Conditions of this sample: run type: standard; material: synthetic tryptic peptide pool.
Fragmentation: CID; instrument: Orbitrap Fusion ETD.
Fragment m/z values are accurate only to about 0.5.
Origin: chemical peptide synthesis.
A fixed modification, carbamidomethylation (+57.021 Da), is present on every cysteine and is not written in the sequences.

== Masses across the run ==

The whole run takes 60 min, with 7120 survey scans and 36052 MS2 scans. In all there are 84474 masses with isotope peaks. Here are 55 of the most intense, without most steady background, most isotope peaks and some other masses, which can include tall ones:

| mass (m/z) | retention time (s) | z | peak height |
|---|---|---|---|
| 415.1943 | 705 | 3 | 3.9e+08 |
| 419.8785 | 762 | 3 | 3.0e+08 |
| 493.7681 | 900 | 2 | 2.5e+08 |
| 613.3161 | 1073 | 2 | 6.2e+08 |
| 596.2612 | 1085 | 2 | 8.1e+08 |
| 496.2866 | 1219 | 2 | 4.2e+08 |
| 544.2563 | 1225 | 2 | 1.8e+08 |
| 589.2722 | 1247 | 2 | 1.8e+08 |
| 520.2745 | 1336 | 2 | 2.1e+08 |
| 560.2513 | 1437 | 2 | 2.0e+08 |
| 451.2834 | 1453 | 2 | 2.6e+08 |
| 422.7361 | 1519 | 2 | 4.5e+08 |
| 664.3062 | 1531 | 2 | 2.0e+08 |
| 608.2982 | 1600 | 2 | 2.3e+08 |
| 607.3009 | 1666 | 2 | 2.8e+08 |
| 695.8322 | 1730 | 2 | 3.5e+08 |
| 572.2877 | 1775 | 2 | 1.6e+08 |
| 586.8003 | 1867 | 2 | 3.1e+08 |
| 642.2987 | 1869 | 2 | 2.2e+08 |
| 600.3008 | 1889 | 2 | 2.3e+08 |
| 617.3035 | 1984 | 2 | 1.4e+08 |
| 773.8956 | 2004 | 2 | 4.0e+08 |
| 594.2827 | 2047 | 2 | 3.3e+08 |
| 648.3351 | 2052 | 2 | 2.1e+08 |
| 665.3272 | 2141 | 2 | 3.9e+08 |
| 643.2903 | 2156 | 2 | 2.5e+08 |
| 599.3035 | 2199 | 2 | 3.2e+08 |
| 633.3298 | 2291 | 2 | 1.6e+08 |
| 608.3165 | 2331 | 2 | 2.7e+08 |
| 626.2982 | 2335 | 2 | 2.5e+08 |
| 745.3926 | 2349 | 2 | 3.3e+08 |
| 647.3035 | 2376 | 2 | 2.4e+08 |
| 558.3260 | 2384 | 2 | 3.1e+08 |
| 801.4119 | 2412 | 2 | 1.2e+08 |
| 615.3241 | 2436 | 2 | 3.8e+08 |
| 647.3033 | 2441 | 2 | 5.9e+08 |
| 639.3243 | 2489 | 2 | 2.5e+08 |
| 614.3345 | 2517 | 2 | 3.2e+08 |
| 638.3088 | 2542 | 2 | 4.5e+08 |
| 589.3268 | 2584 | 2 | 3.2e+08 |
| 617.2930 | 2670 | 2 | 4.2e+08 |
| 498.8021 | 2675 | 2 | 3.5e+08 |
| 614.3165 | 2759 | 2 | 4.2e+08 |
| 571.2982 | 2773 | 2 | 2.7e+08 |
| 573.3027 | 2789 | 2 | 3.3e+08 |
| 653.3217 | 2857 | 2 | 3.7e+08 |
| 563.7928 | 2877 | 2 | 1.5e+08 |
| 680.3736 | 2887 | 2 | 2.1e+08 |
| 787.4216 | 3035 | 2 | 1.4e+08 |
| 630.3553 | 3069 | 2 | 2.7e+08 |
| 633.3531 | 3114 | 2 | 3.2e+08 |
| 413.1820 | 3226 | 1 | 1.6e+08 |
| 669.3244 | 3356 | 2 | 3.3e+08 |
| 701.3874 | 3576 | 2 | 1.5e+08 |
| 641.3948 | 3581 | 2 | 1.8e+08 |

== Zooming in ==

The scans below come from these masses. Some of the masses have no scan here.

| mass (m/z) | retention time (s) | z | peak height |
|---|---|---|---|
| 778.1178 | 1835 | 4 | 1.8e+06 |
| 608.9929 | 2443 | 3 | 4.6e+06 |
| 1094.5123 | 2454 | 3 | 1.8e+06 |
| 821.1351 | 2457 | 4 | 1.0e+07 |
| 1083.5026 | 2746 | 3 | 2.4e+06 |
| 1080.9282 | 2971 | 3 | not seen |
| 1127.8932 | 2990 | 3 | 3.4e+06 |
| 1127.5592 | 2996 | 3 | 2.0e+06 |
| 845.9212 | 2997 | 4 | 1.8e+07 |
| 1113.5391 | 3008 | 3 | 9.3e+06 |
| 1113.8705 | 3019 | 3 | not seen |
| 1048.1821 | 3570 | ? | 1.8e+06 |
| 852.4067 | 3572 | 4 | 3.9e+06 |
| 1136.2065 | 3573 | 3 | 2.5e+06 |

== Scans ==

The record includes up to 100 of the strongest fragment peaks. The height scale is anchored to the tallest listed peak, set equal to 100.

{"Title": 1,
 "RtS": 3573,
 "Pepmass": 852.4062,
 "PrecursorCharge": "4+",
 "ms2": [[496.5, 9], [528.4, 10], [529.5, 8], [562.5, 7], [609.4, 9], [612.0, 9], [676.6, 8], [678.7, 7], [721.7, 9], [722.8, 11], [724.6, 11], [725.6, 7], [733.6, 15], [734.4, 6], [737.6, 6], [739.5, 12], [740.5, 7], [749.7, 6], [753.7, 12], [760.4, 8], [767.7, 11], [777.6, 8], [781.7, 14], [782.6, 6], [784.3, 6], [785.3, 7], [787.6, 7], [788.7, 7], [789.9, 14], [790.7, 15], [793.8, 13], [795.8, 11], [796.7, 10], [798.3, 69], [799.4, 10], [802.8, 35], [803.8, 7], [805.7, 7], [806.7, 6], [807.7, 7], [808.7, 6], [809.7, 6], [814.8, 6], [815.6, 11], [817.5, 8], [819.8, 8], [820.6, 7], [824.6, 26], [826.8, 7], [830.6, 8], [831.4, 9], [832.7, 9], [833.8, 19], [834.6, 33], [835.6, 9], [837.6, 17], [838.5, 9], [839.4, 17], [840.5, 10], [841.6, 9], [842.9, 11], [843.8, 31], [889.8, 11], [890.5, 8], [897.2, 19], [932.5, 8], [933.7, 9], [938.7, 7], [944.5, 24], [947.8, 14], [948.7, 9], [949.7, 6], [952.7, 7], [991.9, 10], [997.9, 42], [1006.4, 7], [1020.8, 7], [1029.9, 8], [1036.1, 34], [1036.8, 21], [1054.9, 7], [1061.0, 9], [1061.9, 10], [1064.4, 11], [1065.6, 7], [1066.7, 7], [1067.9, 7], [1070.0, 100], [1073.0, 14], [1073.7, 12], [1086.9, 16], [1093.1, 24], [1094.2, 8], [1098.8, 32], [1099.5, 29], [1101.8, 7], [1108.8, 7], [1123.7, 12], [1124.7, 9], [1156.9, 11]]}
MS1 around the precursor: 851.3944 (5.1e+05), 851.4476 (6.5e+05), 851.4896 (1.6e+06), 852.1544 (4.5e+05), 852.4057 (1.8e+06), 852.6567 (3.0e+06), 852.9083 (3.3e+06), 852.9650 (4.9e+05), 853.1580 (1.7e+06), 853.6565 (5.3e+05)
Proposed peptide: ISTDCYDM[Oxidation]FHNLTTIINEVGNDLDIAHLR 99%
Fragment assignments:
496.5 y4
609.4 y5
789.9 y14²⁺
802.8 y21³⁺
837.6 y7
838.5 y7 13C
897.2 y16²⁺
947.8 y17²⁺
952.7 y8
997.9 y25³⁺
1036.1 y26³⁺
1061.0 y19²⁺
1066.7 y9
1093.1 b18²⁺
1098.8 y28³⁺
1123.7 y10
1124.7 y10 13C

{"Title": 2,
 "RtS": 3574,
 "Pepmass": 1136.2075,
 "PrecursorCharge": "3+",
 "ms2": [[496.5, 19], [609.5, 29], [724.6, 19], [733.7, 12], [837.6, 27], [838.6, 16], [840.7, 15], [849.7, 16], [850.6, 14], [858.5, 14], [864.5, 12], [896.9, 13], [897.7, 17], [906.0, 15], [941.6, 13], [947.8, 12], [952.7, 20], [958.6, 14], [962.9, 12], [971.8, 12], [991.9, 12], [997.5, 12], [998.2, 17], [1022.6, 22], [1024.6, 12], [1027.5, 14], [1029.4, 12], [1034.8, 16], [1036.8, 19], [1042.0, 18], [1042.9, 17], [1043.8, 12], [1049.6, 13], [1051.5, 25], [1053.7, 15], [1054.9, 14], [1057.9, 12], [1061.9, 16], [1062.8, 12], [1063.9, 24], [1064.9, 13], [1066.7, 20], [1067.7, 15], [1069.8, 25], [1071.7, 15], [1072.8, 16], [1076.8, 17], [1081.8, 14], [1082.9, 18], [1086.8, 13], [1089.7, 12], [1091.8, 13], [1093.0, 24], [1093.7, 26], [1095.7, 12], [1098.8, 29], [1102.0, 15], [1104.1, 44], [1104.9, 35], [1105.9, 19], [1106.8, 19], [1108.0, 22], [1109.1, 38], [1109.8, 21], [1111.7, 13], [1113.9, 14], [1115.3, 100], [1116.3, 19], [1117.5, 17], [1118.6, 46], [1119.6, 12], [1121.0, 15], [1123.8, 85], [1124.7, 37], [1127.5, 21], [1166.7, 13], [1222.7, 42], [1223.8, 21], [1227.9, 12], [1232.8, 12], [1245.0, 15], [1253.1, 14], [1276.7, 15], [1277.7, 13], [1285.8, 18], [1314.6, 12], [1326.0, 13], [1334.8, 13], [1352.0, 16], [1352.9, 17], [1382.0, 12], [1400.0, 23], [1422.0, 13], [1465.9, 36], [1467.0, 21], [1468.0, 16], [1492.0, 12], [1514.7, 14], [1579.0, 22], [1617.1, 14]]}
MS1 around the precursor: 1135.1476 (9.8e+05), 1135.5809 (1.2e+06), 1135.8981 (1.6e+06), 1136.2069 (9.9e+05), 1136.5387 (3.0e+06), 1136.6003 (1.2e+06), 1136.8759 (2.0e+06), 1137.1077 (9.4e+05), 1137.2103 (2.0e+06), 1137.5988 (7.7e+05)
The same neutral mass as scan 1, at another charge and at about the same time. Shared peaks include that scan's y4, y5, y7, y8, y9, y10 and y17²⁺.
Proposed peptide: ISTDCYDM[Oxidation]FHNLTTIINEVGNDLDIAHLR 99%
Fragment assignments:
496.5 y4
609.5 y5
724.6 y6
837.6 y7
838.6 y7 13C
858.5 b14²⁺
947.8 y17²⁺
952.7 y8
971.8 b16²⁺
1066.7 y9
1067.7 y9 13C
1123.8 y10
1124.7 y10 13C
1222.7 y11
1223.8 y11 13C
1276.7 y22²⁺ or b22-H2O²⁺
1285.8 b22²⁺
1352.0 y12
1400.0 b24²⁺
1465.9 y13
1467.0 y13 13C
1492.0 b26²⁺
1579.0 y14
1617.1 b28²⁺

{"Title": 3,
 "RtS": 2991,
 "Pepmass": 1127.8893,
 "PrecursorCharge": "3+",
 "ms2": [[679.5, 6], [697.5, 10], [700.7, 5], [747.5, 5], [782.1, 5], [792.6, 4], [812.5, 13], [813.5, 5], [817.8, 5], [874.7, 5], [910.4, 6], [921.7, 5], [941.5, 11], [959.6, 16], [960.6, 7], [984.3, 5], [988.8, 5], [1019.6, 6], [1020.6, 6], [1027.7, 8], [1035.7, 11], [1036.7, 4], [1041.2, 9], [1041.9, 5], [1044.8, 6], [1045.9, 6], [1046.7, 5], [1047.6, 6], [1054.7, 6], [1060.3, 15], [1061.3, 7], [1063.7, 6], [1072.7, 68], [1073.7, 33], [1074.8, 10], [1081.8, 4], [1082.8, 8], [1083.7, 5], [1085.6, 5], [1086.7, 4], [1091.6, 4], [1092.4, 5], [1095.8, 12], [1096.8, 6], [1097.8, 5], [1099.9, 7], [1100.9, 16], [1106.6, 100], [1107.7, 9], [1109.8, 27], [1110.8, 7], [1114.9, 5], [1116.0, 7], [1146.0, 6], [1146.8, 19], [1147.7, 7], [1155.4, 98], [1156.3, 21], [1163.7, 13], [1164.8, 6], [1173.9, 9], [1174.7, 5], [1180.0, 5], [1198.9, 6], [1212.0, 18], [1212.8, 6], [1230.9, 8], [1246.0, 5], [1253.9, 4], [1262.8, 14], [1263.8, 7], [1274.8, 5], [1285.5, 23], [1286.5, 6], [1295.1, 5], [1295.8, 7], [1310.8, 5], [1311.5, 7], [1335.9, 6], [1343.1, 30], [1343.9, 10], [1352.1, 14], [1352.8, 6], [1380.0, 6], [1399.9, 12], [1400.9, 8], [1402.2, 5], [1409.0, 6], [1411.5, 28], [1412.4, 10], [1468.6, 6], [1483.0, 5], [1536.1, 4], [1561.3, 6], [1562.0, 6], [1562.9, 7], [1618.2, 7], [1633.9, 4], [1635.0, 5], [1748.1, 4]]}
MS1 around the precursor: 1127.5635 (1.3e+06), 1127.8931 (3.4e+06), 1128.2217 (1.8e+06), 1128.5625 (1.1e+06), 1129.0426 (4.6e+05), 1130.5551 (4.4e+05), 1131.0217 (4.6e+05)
Proposed peptide: unknown

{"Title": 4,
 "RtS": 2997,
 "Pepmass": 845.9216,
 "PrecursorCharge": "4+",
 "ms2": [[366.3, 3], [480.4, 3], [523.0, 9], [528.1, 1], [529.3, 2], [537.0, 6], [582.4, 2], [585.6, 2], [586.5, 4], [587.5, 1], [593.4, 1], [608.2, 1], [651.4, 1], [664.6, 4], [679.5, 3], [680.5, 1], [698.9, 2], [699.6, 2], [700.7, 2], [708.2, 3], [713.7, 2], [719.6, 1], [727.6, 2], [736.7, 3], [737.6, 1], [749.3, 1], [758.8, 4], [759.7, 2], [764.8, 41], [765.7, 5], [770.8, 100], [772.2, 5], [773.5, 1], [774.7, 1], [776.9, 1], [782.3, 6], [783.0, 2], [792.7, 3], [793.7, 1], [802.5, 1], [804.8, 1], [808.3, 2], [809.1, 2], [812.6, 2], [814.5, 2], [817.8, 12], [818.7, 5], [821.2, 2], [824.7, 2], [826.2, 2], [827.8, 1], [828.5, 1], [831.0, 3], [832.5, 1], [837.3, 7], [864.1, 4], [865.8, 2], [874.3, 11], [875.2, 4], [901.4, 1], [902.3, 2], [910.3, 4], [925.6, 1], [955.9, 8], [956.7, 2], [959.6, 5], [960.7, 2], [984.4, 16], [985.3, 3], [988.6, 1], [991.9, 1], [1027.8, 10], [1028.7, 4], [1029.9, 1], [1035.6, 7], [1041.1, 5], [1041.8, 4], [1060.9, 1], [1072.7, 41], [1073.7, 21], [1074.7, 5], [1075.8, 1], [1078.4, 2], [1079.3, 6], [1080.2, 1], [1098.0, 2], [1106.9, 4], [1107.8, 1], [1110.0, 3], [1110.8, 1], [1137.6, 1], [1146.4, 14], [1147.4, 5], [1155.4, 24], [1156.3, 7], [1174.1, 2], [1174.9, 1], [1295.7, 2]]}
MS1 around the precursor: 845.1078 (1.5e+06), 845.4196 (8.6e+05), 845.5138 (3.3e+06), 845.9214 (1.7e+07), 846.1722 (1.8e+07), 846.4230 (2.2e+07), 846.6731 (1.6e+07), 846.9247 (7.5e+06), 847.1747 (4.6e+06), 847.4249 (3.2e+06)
Proposed peptide: FLGELHDFIPGTSGYLAYHVQNEINM[Oxidation]SAIK 99%
Fragment assignments:
764.8 y21-H2O³⁺
770.8 y21³⁺
792.7 y7
793.7 y7 13C
817.8 y14²⁺ or b15²⁺
874.3 y15²⁺
910.3 b17²⁺
955.9 y16²⁺
959.6 b8
960.7 b8 13C
984.4 y17²⁺
1027.8 y18²⁺
1035.6 y9
1072.7 b9
1073.7 b9 13C
1106.9 y20²⁺
1146.4 y21-H2O²⁺
1155.4 y21²⁺

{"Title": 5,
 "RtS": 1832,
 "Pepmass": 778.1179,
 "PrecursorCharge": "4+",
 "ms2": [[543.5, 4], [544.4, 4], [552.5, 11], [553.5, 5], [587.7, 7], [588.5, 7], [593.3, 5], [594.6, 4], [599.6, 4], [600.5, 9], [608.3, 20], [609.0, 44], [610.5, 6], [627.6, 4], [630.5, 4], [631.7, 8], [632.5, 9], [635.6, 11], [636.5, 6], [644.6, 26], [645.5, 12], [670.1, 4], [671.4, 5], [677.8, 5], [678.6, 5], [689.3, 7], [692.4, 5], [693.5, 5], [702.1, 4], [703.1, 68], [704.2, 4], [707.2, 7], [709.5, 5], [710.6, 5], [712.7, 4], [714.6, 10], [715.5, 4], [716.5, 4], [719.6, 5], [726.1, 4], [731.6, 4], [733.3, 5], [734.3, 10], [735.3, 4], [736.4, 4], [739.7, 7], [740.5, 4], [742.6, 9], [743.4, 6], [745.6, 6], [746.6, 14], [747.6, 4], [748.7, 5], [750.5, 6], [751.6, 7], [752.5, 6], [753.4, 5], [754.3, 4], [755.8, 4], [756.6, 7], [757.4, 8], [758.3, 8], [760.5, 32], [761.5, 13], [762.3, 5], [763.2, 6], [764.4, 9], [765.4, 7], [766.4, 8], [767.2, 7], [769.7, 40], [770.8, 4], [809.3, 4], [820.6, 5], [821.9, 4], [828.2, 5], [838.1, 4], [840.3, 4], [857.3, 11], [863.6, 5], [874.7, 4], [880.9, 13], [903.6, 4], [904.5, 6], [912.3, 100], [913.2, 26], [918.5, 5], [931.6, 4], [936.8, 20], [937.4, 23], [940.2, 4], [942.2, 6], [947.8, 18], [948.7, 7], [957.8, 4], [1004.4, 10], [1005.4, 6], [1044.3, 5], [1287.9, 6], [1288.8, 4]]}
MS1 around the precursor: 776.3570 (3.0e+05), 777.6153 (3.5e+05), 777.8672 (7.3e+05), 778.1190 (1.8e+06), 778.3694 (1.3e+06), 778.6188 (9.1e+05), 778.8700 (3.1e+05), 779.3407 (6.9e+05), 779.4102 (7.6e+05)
Proposed peptide: QYLHCCLQIAPNQEGM[Oxidation]VQAGGQGHGLAR 90%
Fragment assignments:
552.5 b8²⁺
609.0 b9²⁺
610.5 y6
644.6 b10²⁺
742.6 y15²⁺
912.3 y18²⁺
947.8 y19²⁺
1004.4 y20²⁺

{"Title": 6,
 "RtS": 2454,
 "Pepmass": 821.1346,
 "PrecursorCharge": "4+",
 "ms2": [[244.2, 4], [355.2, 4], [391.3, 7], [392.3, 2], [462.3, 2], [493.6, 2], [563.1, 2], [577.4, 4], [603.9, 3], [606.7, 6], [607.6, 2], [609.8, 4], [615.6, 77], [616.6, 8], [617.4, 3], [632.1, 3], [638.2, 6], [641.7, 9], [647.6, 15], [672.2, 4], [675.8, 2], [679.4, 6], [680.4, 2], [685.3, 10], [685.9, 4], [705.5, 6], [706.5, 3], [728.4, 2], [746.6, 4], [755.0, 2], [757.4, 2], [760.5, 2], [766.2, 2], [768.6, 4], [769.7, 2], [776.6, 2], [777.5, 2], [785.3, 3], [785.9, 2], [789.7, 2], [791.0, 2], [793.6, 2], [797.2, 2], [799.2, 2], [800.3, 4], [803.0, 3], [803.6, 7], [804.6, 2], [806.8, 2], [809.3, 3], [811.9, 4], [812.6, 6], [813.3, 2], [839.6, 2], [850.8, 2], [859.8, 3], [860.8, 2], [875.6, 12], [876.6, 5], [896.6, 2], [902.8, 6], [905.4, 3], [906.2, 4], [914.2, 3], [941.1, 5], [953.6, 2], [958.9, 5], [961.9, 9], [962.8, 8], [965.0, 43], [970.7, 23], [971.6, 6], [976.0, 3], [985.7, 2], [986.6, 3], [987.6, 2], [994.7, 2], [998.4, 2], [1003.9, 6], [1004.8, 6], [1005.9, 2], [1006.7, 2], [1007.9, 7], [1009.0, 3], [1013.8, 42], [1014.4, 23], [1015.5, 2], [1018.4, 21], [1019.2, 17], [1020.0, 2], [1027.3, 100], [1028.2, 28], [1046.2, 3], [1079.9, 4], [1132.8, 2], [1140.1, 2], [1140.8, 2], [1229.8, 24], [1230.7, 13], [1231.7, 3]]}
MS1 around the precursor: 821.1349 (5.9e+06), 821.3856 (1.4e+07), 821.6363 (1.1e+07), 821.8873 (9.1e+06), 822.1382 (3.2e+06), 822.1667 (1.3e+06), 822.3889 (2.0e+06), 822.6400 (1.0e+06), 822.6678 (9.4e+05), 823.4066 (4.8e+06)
Proposed peptide: QEAADGHPAM[Oxidation]SSHFTQDLLPEQGIQDAFPK 98%
Fragment assignments:
244.2 y2
391.3 y3
392.3 y3 13C
577.4 y5
615.6 y11²⁺
647.6 b18³⁺
685.3 b19³⁺
705.5 y6
706.5 y6 13C
875.6 y8
876.6 y8 13C
961.9 y26³⁺ or b18-H2O²⁺
970.7 b18²⁺
1013.8 b28³⁺
1027.3 b19²⁺
1229.8 y11
1230.7 y11 13C

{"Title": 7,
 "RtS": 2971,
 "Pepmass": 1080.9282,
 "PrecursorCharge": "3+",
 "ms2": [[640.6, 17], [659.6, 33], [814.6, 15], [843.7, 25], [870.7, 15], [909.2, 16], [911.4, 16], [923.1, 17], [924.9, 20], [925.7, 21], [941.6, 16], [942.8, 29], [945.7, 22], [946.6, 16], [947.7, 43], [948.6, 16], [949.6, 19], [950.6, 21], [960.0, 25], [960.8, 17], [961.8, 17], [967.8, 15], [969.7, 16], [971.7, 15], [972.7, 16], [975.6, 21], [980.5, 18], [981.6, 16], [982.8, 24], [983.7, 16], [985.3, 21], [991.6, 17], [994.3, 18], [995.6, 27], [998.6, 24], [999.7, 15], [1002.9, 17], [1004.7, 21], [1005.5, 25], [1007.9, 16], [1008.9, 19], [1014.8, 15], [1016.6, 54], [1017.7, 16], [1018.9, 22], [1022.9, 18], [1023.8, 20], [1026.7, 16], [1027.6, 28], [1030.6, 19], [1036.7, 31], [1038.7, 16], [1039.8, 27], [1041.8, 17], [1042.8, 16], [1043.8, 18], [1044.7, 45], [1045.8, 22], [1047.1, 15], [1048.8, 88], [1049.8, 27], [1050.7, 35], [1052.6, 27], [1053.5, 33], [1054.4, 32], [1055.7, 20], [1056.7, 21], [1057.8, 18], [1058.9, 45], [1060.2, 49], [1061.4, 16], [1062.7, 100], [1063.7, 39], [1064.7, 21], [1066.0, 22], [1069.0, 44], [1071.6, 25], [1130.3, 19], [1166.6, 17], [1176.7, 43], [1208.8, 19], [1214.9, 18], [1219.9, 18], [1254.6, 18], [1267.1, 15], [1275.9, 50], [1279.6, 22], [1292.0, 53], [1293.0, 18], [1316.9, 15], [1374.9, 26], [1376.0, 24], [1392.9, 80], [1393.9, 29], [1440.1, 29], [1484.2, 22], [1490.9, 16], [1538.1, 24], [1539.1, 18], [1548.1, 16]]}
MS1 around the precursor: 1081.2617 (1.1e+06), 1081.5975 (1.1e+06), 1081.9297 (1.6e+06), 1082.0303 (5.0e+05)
Proposed peptide: PPPAPAQPPEPEALPTIYVVTPTYARLVQK 75%
Fragment assignments:
659.6 b7
1016.6 y28³⁺
1048.8 y29³⁺
1130.3 y20²⁺
1176.7 y10
1208.8 b12
1275.9 y11
1279.6 b13
1292.0 y23²⁺
1374.9 y12
1376.0 y12 13C
1392.9 b14
1393.9 b14 13C
1440.1 y26²⁺
1484.2 b28²⁺
1538.1 y13
1539.1 y13 13C
1548.1 b29²⁺

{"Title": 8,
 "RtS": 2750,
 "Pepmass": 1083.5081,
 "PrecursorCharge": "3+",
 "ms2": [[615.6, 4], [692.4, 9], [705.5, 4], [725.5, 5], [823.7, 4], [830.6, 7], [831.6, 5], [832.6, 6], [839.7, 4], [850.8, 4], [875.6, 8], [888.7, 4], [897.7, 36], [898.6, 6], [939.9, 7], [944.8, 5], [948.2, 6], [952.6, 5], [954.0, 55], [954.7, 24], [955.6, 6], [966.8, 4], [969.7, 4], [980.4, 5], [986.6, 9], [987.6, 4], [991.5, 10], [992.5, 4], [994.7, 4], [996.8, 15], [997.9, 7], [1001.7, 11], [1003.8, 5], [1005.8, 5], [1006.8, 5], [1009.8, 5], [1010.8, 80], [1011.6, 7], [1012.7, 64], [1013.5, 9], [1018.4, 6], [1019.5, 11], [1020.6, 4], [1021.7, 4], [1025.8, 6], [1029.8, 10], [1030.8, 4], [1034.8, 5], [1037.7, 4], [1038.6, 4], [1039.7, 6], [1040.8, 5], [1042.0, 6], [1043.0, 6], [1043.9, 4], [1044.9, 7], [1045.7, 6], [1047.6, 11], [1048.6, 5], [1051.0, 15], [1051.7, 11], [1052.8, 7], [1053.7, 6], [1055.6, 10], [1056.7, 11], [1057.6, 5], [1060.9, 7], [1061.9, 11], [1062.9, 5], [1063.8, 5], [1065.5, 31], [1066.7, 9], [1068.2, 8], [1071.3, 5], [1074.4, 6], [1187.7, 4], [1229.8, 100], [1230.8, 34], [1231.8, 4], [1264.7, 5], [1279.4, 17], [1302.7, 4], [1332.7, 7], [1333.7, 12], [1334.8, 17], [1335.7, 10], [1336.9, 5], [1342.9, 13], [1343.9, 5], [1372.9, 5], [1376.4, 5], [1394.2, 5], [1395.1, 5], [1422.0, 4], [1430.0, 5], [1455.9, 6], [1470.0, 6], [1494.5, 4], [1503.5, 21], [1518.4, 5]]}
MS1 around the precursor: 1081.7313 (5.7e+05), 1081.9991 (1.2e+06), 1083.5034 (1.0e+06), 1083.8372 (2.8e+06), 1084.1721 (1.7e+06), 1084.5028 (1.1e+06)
Compared with scan 6, the neutral mass is about 33.01 Da lighter. Shared peaks include that scan's y6, y8 and y11. Shifted by that mass, divided by the ion's charge: that scan's b18²⁺ to 954.0, b19²⁺ to 1010.8.
Proposed peptide: [Gln->pyro-Glu]-QEAADGHPAMSSHFTQDLLPEQGIQDAFPK 99%
Fragment assignments:
692.4 b7
705.5 y6
875.6 y8
897.7 b17²⁺
954.0 b18²⁺
986.6 y9-NH3
987.6 y9-NH3 13C
991.5 b10
992.5 b10 13C
1001.7 b19-H2O²⁺
1010.8 b19²⁺
1229.8 y11
1279.4 y23²⁺
1302.7 b13
1342.9 y12
1343.9 y12 13C
1455.9 y13
1503.5 b28²⁺

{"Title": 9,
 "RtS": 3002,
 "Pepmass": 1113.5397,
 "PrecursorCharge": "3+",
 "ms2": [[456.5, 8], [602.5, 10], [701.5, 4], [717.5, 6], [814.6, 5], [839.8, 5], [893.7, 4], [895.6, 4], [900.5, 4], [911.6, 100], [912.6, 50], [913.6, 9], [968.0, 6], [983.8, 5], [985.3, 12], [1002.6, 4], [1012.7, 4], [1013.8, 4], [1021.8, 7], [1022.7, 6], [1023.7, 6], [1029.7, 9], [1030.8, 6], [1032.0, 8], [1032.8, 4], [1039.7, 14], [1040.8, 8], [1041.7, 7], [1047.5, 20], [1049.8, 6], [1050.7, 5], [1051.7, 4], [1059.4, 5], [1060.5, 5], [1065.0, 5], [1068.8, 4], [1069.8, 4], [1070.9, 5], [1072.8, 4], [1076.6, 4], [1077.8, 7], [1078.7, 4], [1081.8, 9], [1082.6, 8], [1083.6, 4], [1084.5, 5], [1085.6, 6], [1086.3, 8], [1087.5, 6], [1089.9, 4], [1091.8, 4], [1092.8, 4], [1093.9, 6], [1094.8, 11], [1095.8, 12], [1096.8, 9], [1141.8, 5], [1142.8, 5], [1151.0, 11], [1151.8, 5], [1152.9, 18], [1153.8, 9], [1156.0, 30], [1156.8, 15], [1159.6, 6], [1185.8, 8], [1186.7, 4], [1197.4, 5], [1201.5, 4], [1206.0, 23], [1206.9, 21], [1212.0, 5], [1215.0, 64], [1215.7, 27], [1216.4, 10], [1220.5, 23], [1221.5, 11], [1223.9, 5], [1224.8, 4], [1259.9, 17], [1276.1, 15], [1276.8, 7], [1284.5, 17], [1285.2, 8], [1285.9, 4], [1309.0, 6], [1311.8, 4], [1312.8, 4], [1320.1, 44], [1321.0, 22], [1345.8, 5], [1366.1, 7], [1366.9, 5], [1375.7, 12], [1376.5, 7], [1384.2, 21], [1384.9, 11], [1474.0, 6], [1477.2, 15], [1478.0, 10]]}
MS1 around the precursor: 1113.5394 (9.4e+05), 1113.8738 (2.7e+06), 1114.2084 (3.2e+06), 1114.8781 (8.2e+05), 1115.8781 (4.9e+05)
Proposed peptide: LSWWQAQESCEQQFGHLALQPPDGVLASR 99%
Fragment assignments:
602.5 y6
701.5 b5
717.5 y7
814.6 y8
839.8 y16²⁺
900.5 b7
911.6 y9
912.6 y9 13C
985.3 y26³⁺
1029.7 b8
1030.8 b8 13C
1032.0 y19²⁺
1039.7 y10
1040.8 y10 13C
1151.0 b19²⁺
1152.9 y11
1153.8 y11 13C
1156.0 y21²⁺
1215.0 b20²⁺
1220.5 y22²⁺
1223.9 y12
1224.8 y12 13C
1284.5 y23²⁺
1320.1 y24²⁺
1384.2 y25²⁺
1474.0 y14
1477.2 y26²⁺

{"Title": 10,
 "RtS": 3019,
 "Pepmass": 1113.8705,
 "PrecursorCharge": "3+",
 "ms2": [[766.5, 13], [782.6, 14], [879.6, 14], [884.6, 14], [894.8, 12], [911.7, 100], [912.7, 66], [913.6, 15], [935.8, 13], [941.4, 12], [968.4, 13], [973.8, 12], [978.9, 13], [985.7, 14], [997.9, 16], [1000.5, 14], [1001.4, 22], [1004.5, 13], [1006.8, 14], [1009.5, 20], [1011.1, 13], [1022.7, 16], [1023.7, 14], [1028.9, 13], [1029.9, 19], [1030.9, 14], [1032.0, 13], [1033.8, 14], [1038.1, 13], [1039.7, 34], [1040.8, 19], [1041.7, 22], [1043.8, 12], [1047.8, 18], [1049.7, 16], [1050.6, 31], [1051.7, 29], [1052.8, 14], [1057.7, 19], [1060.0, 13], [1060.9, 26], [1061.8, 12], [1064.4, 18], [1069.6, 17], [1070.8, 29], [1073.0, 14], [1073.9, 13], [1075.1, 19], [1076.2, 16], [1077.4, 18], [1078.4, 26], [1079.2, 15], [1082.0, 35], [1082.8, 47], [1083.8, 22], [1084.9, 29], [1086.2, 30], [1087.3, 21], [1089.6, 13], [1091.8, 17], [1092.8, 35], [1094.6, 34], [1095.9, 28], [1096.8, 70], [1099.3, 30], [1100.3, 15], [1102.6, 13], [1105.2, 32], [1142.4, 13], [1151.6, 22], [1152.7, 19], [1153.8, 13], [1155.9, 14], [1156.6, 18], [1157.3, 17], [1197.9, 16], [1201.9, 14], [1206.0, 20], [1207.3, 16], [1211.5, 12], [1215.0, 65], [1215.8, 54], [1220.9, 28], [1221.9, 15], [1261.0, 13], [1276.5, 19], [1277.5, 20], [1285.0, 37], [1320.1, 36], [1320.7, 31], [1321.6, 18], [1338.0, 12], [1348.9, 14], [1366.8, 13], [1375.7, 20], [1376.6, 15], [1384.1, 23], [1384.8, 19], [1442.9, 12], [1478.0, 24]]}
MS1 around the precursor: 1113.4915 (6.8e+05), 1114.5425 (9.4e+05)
Proposed peptide: LSWWQAQESCEQQFGHLALQ[Deamidated]PPDGVLASR 30%; LSWWQAQESCEQ[Deamidated]QFGHLALQPPDGVLASR 5%; LSWWQAQ[Deamidated]ESCEQQFGHLALQPPDGVLASR 5%; LSWWQAQESCEQQ[Deamidated]FGHLALQPPDGVLASR 5%
Fragment assignments, taking the likeliest candidate:
766.5 y15²⁺
911.7 y9
912.7 y9 13C
1215.0 b20²⁺
1276.5 b10
1285.0 y23²⁺
1320.1 y24²⁺

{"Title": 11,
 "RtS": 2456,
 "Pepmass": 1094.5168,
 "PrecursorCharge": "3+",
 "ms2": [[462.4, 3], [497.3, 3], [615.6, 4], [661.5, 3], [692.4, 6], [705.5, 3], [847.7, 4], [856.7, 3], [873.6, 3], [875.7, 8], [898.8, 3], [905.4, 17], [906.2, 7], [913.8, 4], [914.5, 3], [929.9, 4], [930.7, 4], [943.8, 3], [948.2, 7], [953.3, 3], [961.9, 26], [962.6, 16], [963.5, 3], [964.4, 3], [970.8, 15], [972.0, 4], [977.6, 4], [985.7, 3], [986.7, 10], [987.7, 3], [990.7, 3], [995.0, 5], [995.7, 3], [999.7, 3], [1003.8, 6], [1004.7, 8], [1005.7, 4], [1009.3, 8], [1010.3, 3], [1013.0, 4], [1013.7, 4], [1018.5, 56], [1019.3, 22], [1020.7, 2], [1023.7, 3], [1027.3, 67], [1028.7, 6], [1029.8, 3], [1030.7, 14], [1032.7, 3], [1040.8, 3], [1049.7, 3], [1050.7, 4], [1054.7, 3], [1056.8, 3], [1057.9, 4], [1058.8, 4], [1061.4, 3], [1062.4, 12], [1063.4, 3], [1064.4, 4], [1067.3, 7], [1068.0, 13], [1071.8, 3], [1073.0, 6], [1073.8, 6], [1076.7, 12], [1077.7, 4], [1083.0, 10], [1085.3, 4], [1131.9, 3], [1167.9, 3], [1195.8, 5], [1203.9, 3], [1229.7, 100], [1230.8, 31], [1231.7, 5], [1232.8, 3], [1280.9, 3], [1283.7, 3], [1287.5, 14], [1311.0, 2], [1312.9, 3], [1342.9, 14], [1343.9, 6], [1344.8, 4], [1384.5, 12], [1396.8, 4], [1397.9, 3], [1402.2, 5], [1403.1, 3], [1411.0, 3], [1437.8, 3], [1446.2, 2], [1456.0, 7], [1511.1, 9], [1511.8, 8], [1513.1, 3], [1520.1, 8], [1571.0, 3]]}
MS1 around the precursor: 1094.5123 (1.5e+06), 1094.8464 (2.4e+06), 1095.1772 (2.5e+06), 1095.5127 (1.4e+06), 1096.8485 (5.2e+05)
Same neutral mass as scan 6, at another charge and at about the same time. Recurring here: that scan's b18²⁺, b19²⁺, y6, y8 and y11.
Proposed peptide: QEAADGHPAM[Oxidation]SSHFTQDLLPEQGIQDAFPK 90%
Fragment assignments:
462.4 y4
705.5 y6
875.7 y8
961.9 y26³⁺ or b18-H2O²⁺
970.8 b18²⁺
986.7 y9-NH3
987.7 y9-NH3 13C
1003.8 y9
1009.3 y28³⁺
1027.3 b19²⁺
1229.7 y11
1230.8 y11 13C
1287.5 y23²⁺
1342.9 y12
1343.9 y12 13C
1384.5 y25²⁺
1456.0 y13
1511.1 b28-H2O²⁺
1520.1 b28²⁺
1571.0 y14

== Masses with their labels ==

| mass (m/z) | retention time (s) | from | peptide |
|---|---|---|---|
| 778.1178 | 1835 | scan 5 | QYLHCCLQIAPNQEGM[Oxidation]VQAGGQGHGLAR |
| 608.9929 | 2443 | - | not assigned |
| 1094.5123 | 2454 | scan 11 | QEAADGHPAM[Oxidation]SSHFTQDLLPEQGIQDAFPK |
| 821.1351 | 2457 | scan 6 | QEAADGHPAM[Oxidation]SSHFTQDLLPEQGIQDAFPK |
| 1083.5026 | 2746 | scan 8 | [Gln->pyro-Glu]-QEAADGHPAMSSHFTQDLLPEQGIQDAFPK |
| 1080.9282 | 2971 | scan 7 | PPPAPAQPPEPEALPTIYVVTPTYARLVQK (uncertain) |
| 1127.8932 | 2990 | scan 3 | not assigned |
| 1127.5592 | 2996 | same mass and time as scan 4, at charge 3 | FLGELHDFIPGTSGYLAYHVQNEINM[Oxidation]SAIK |
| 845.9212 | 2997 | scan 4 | FLGELHDFIPGTSGYLAYHVQNEINM[Oxidation]SAIK |
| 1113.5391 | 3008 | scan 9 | LSWWQAQESCEQQFGHLALQPPDGVLASR |
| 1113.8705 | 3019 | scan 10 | LSWWQAQESCEQQFGHLALQ[Deamidated]PPDGVLASR (only a guess) |
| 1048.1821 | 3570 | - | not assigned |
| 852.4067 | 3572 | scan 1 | ISTDCYDM[Oxidation]FHNLTTIINEVGNDLDIAHLR |
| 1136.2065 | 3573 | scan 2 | ISTDCYDM[Oxidation]FHNLTTIINEVGNDLDIAHLR |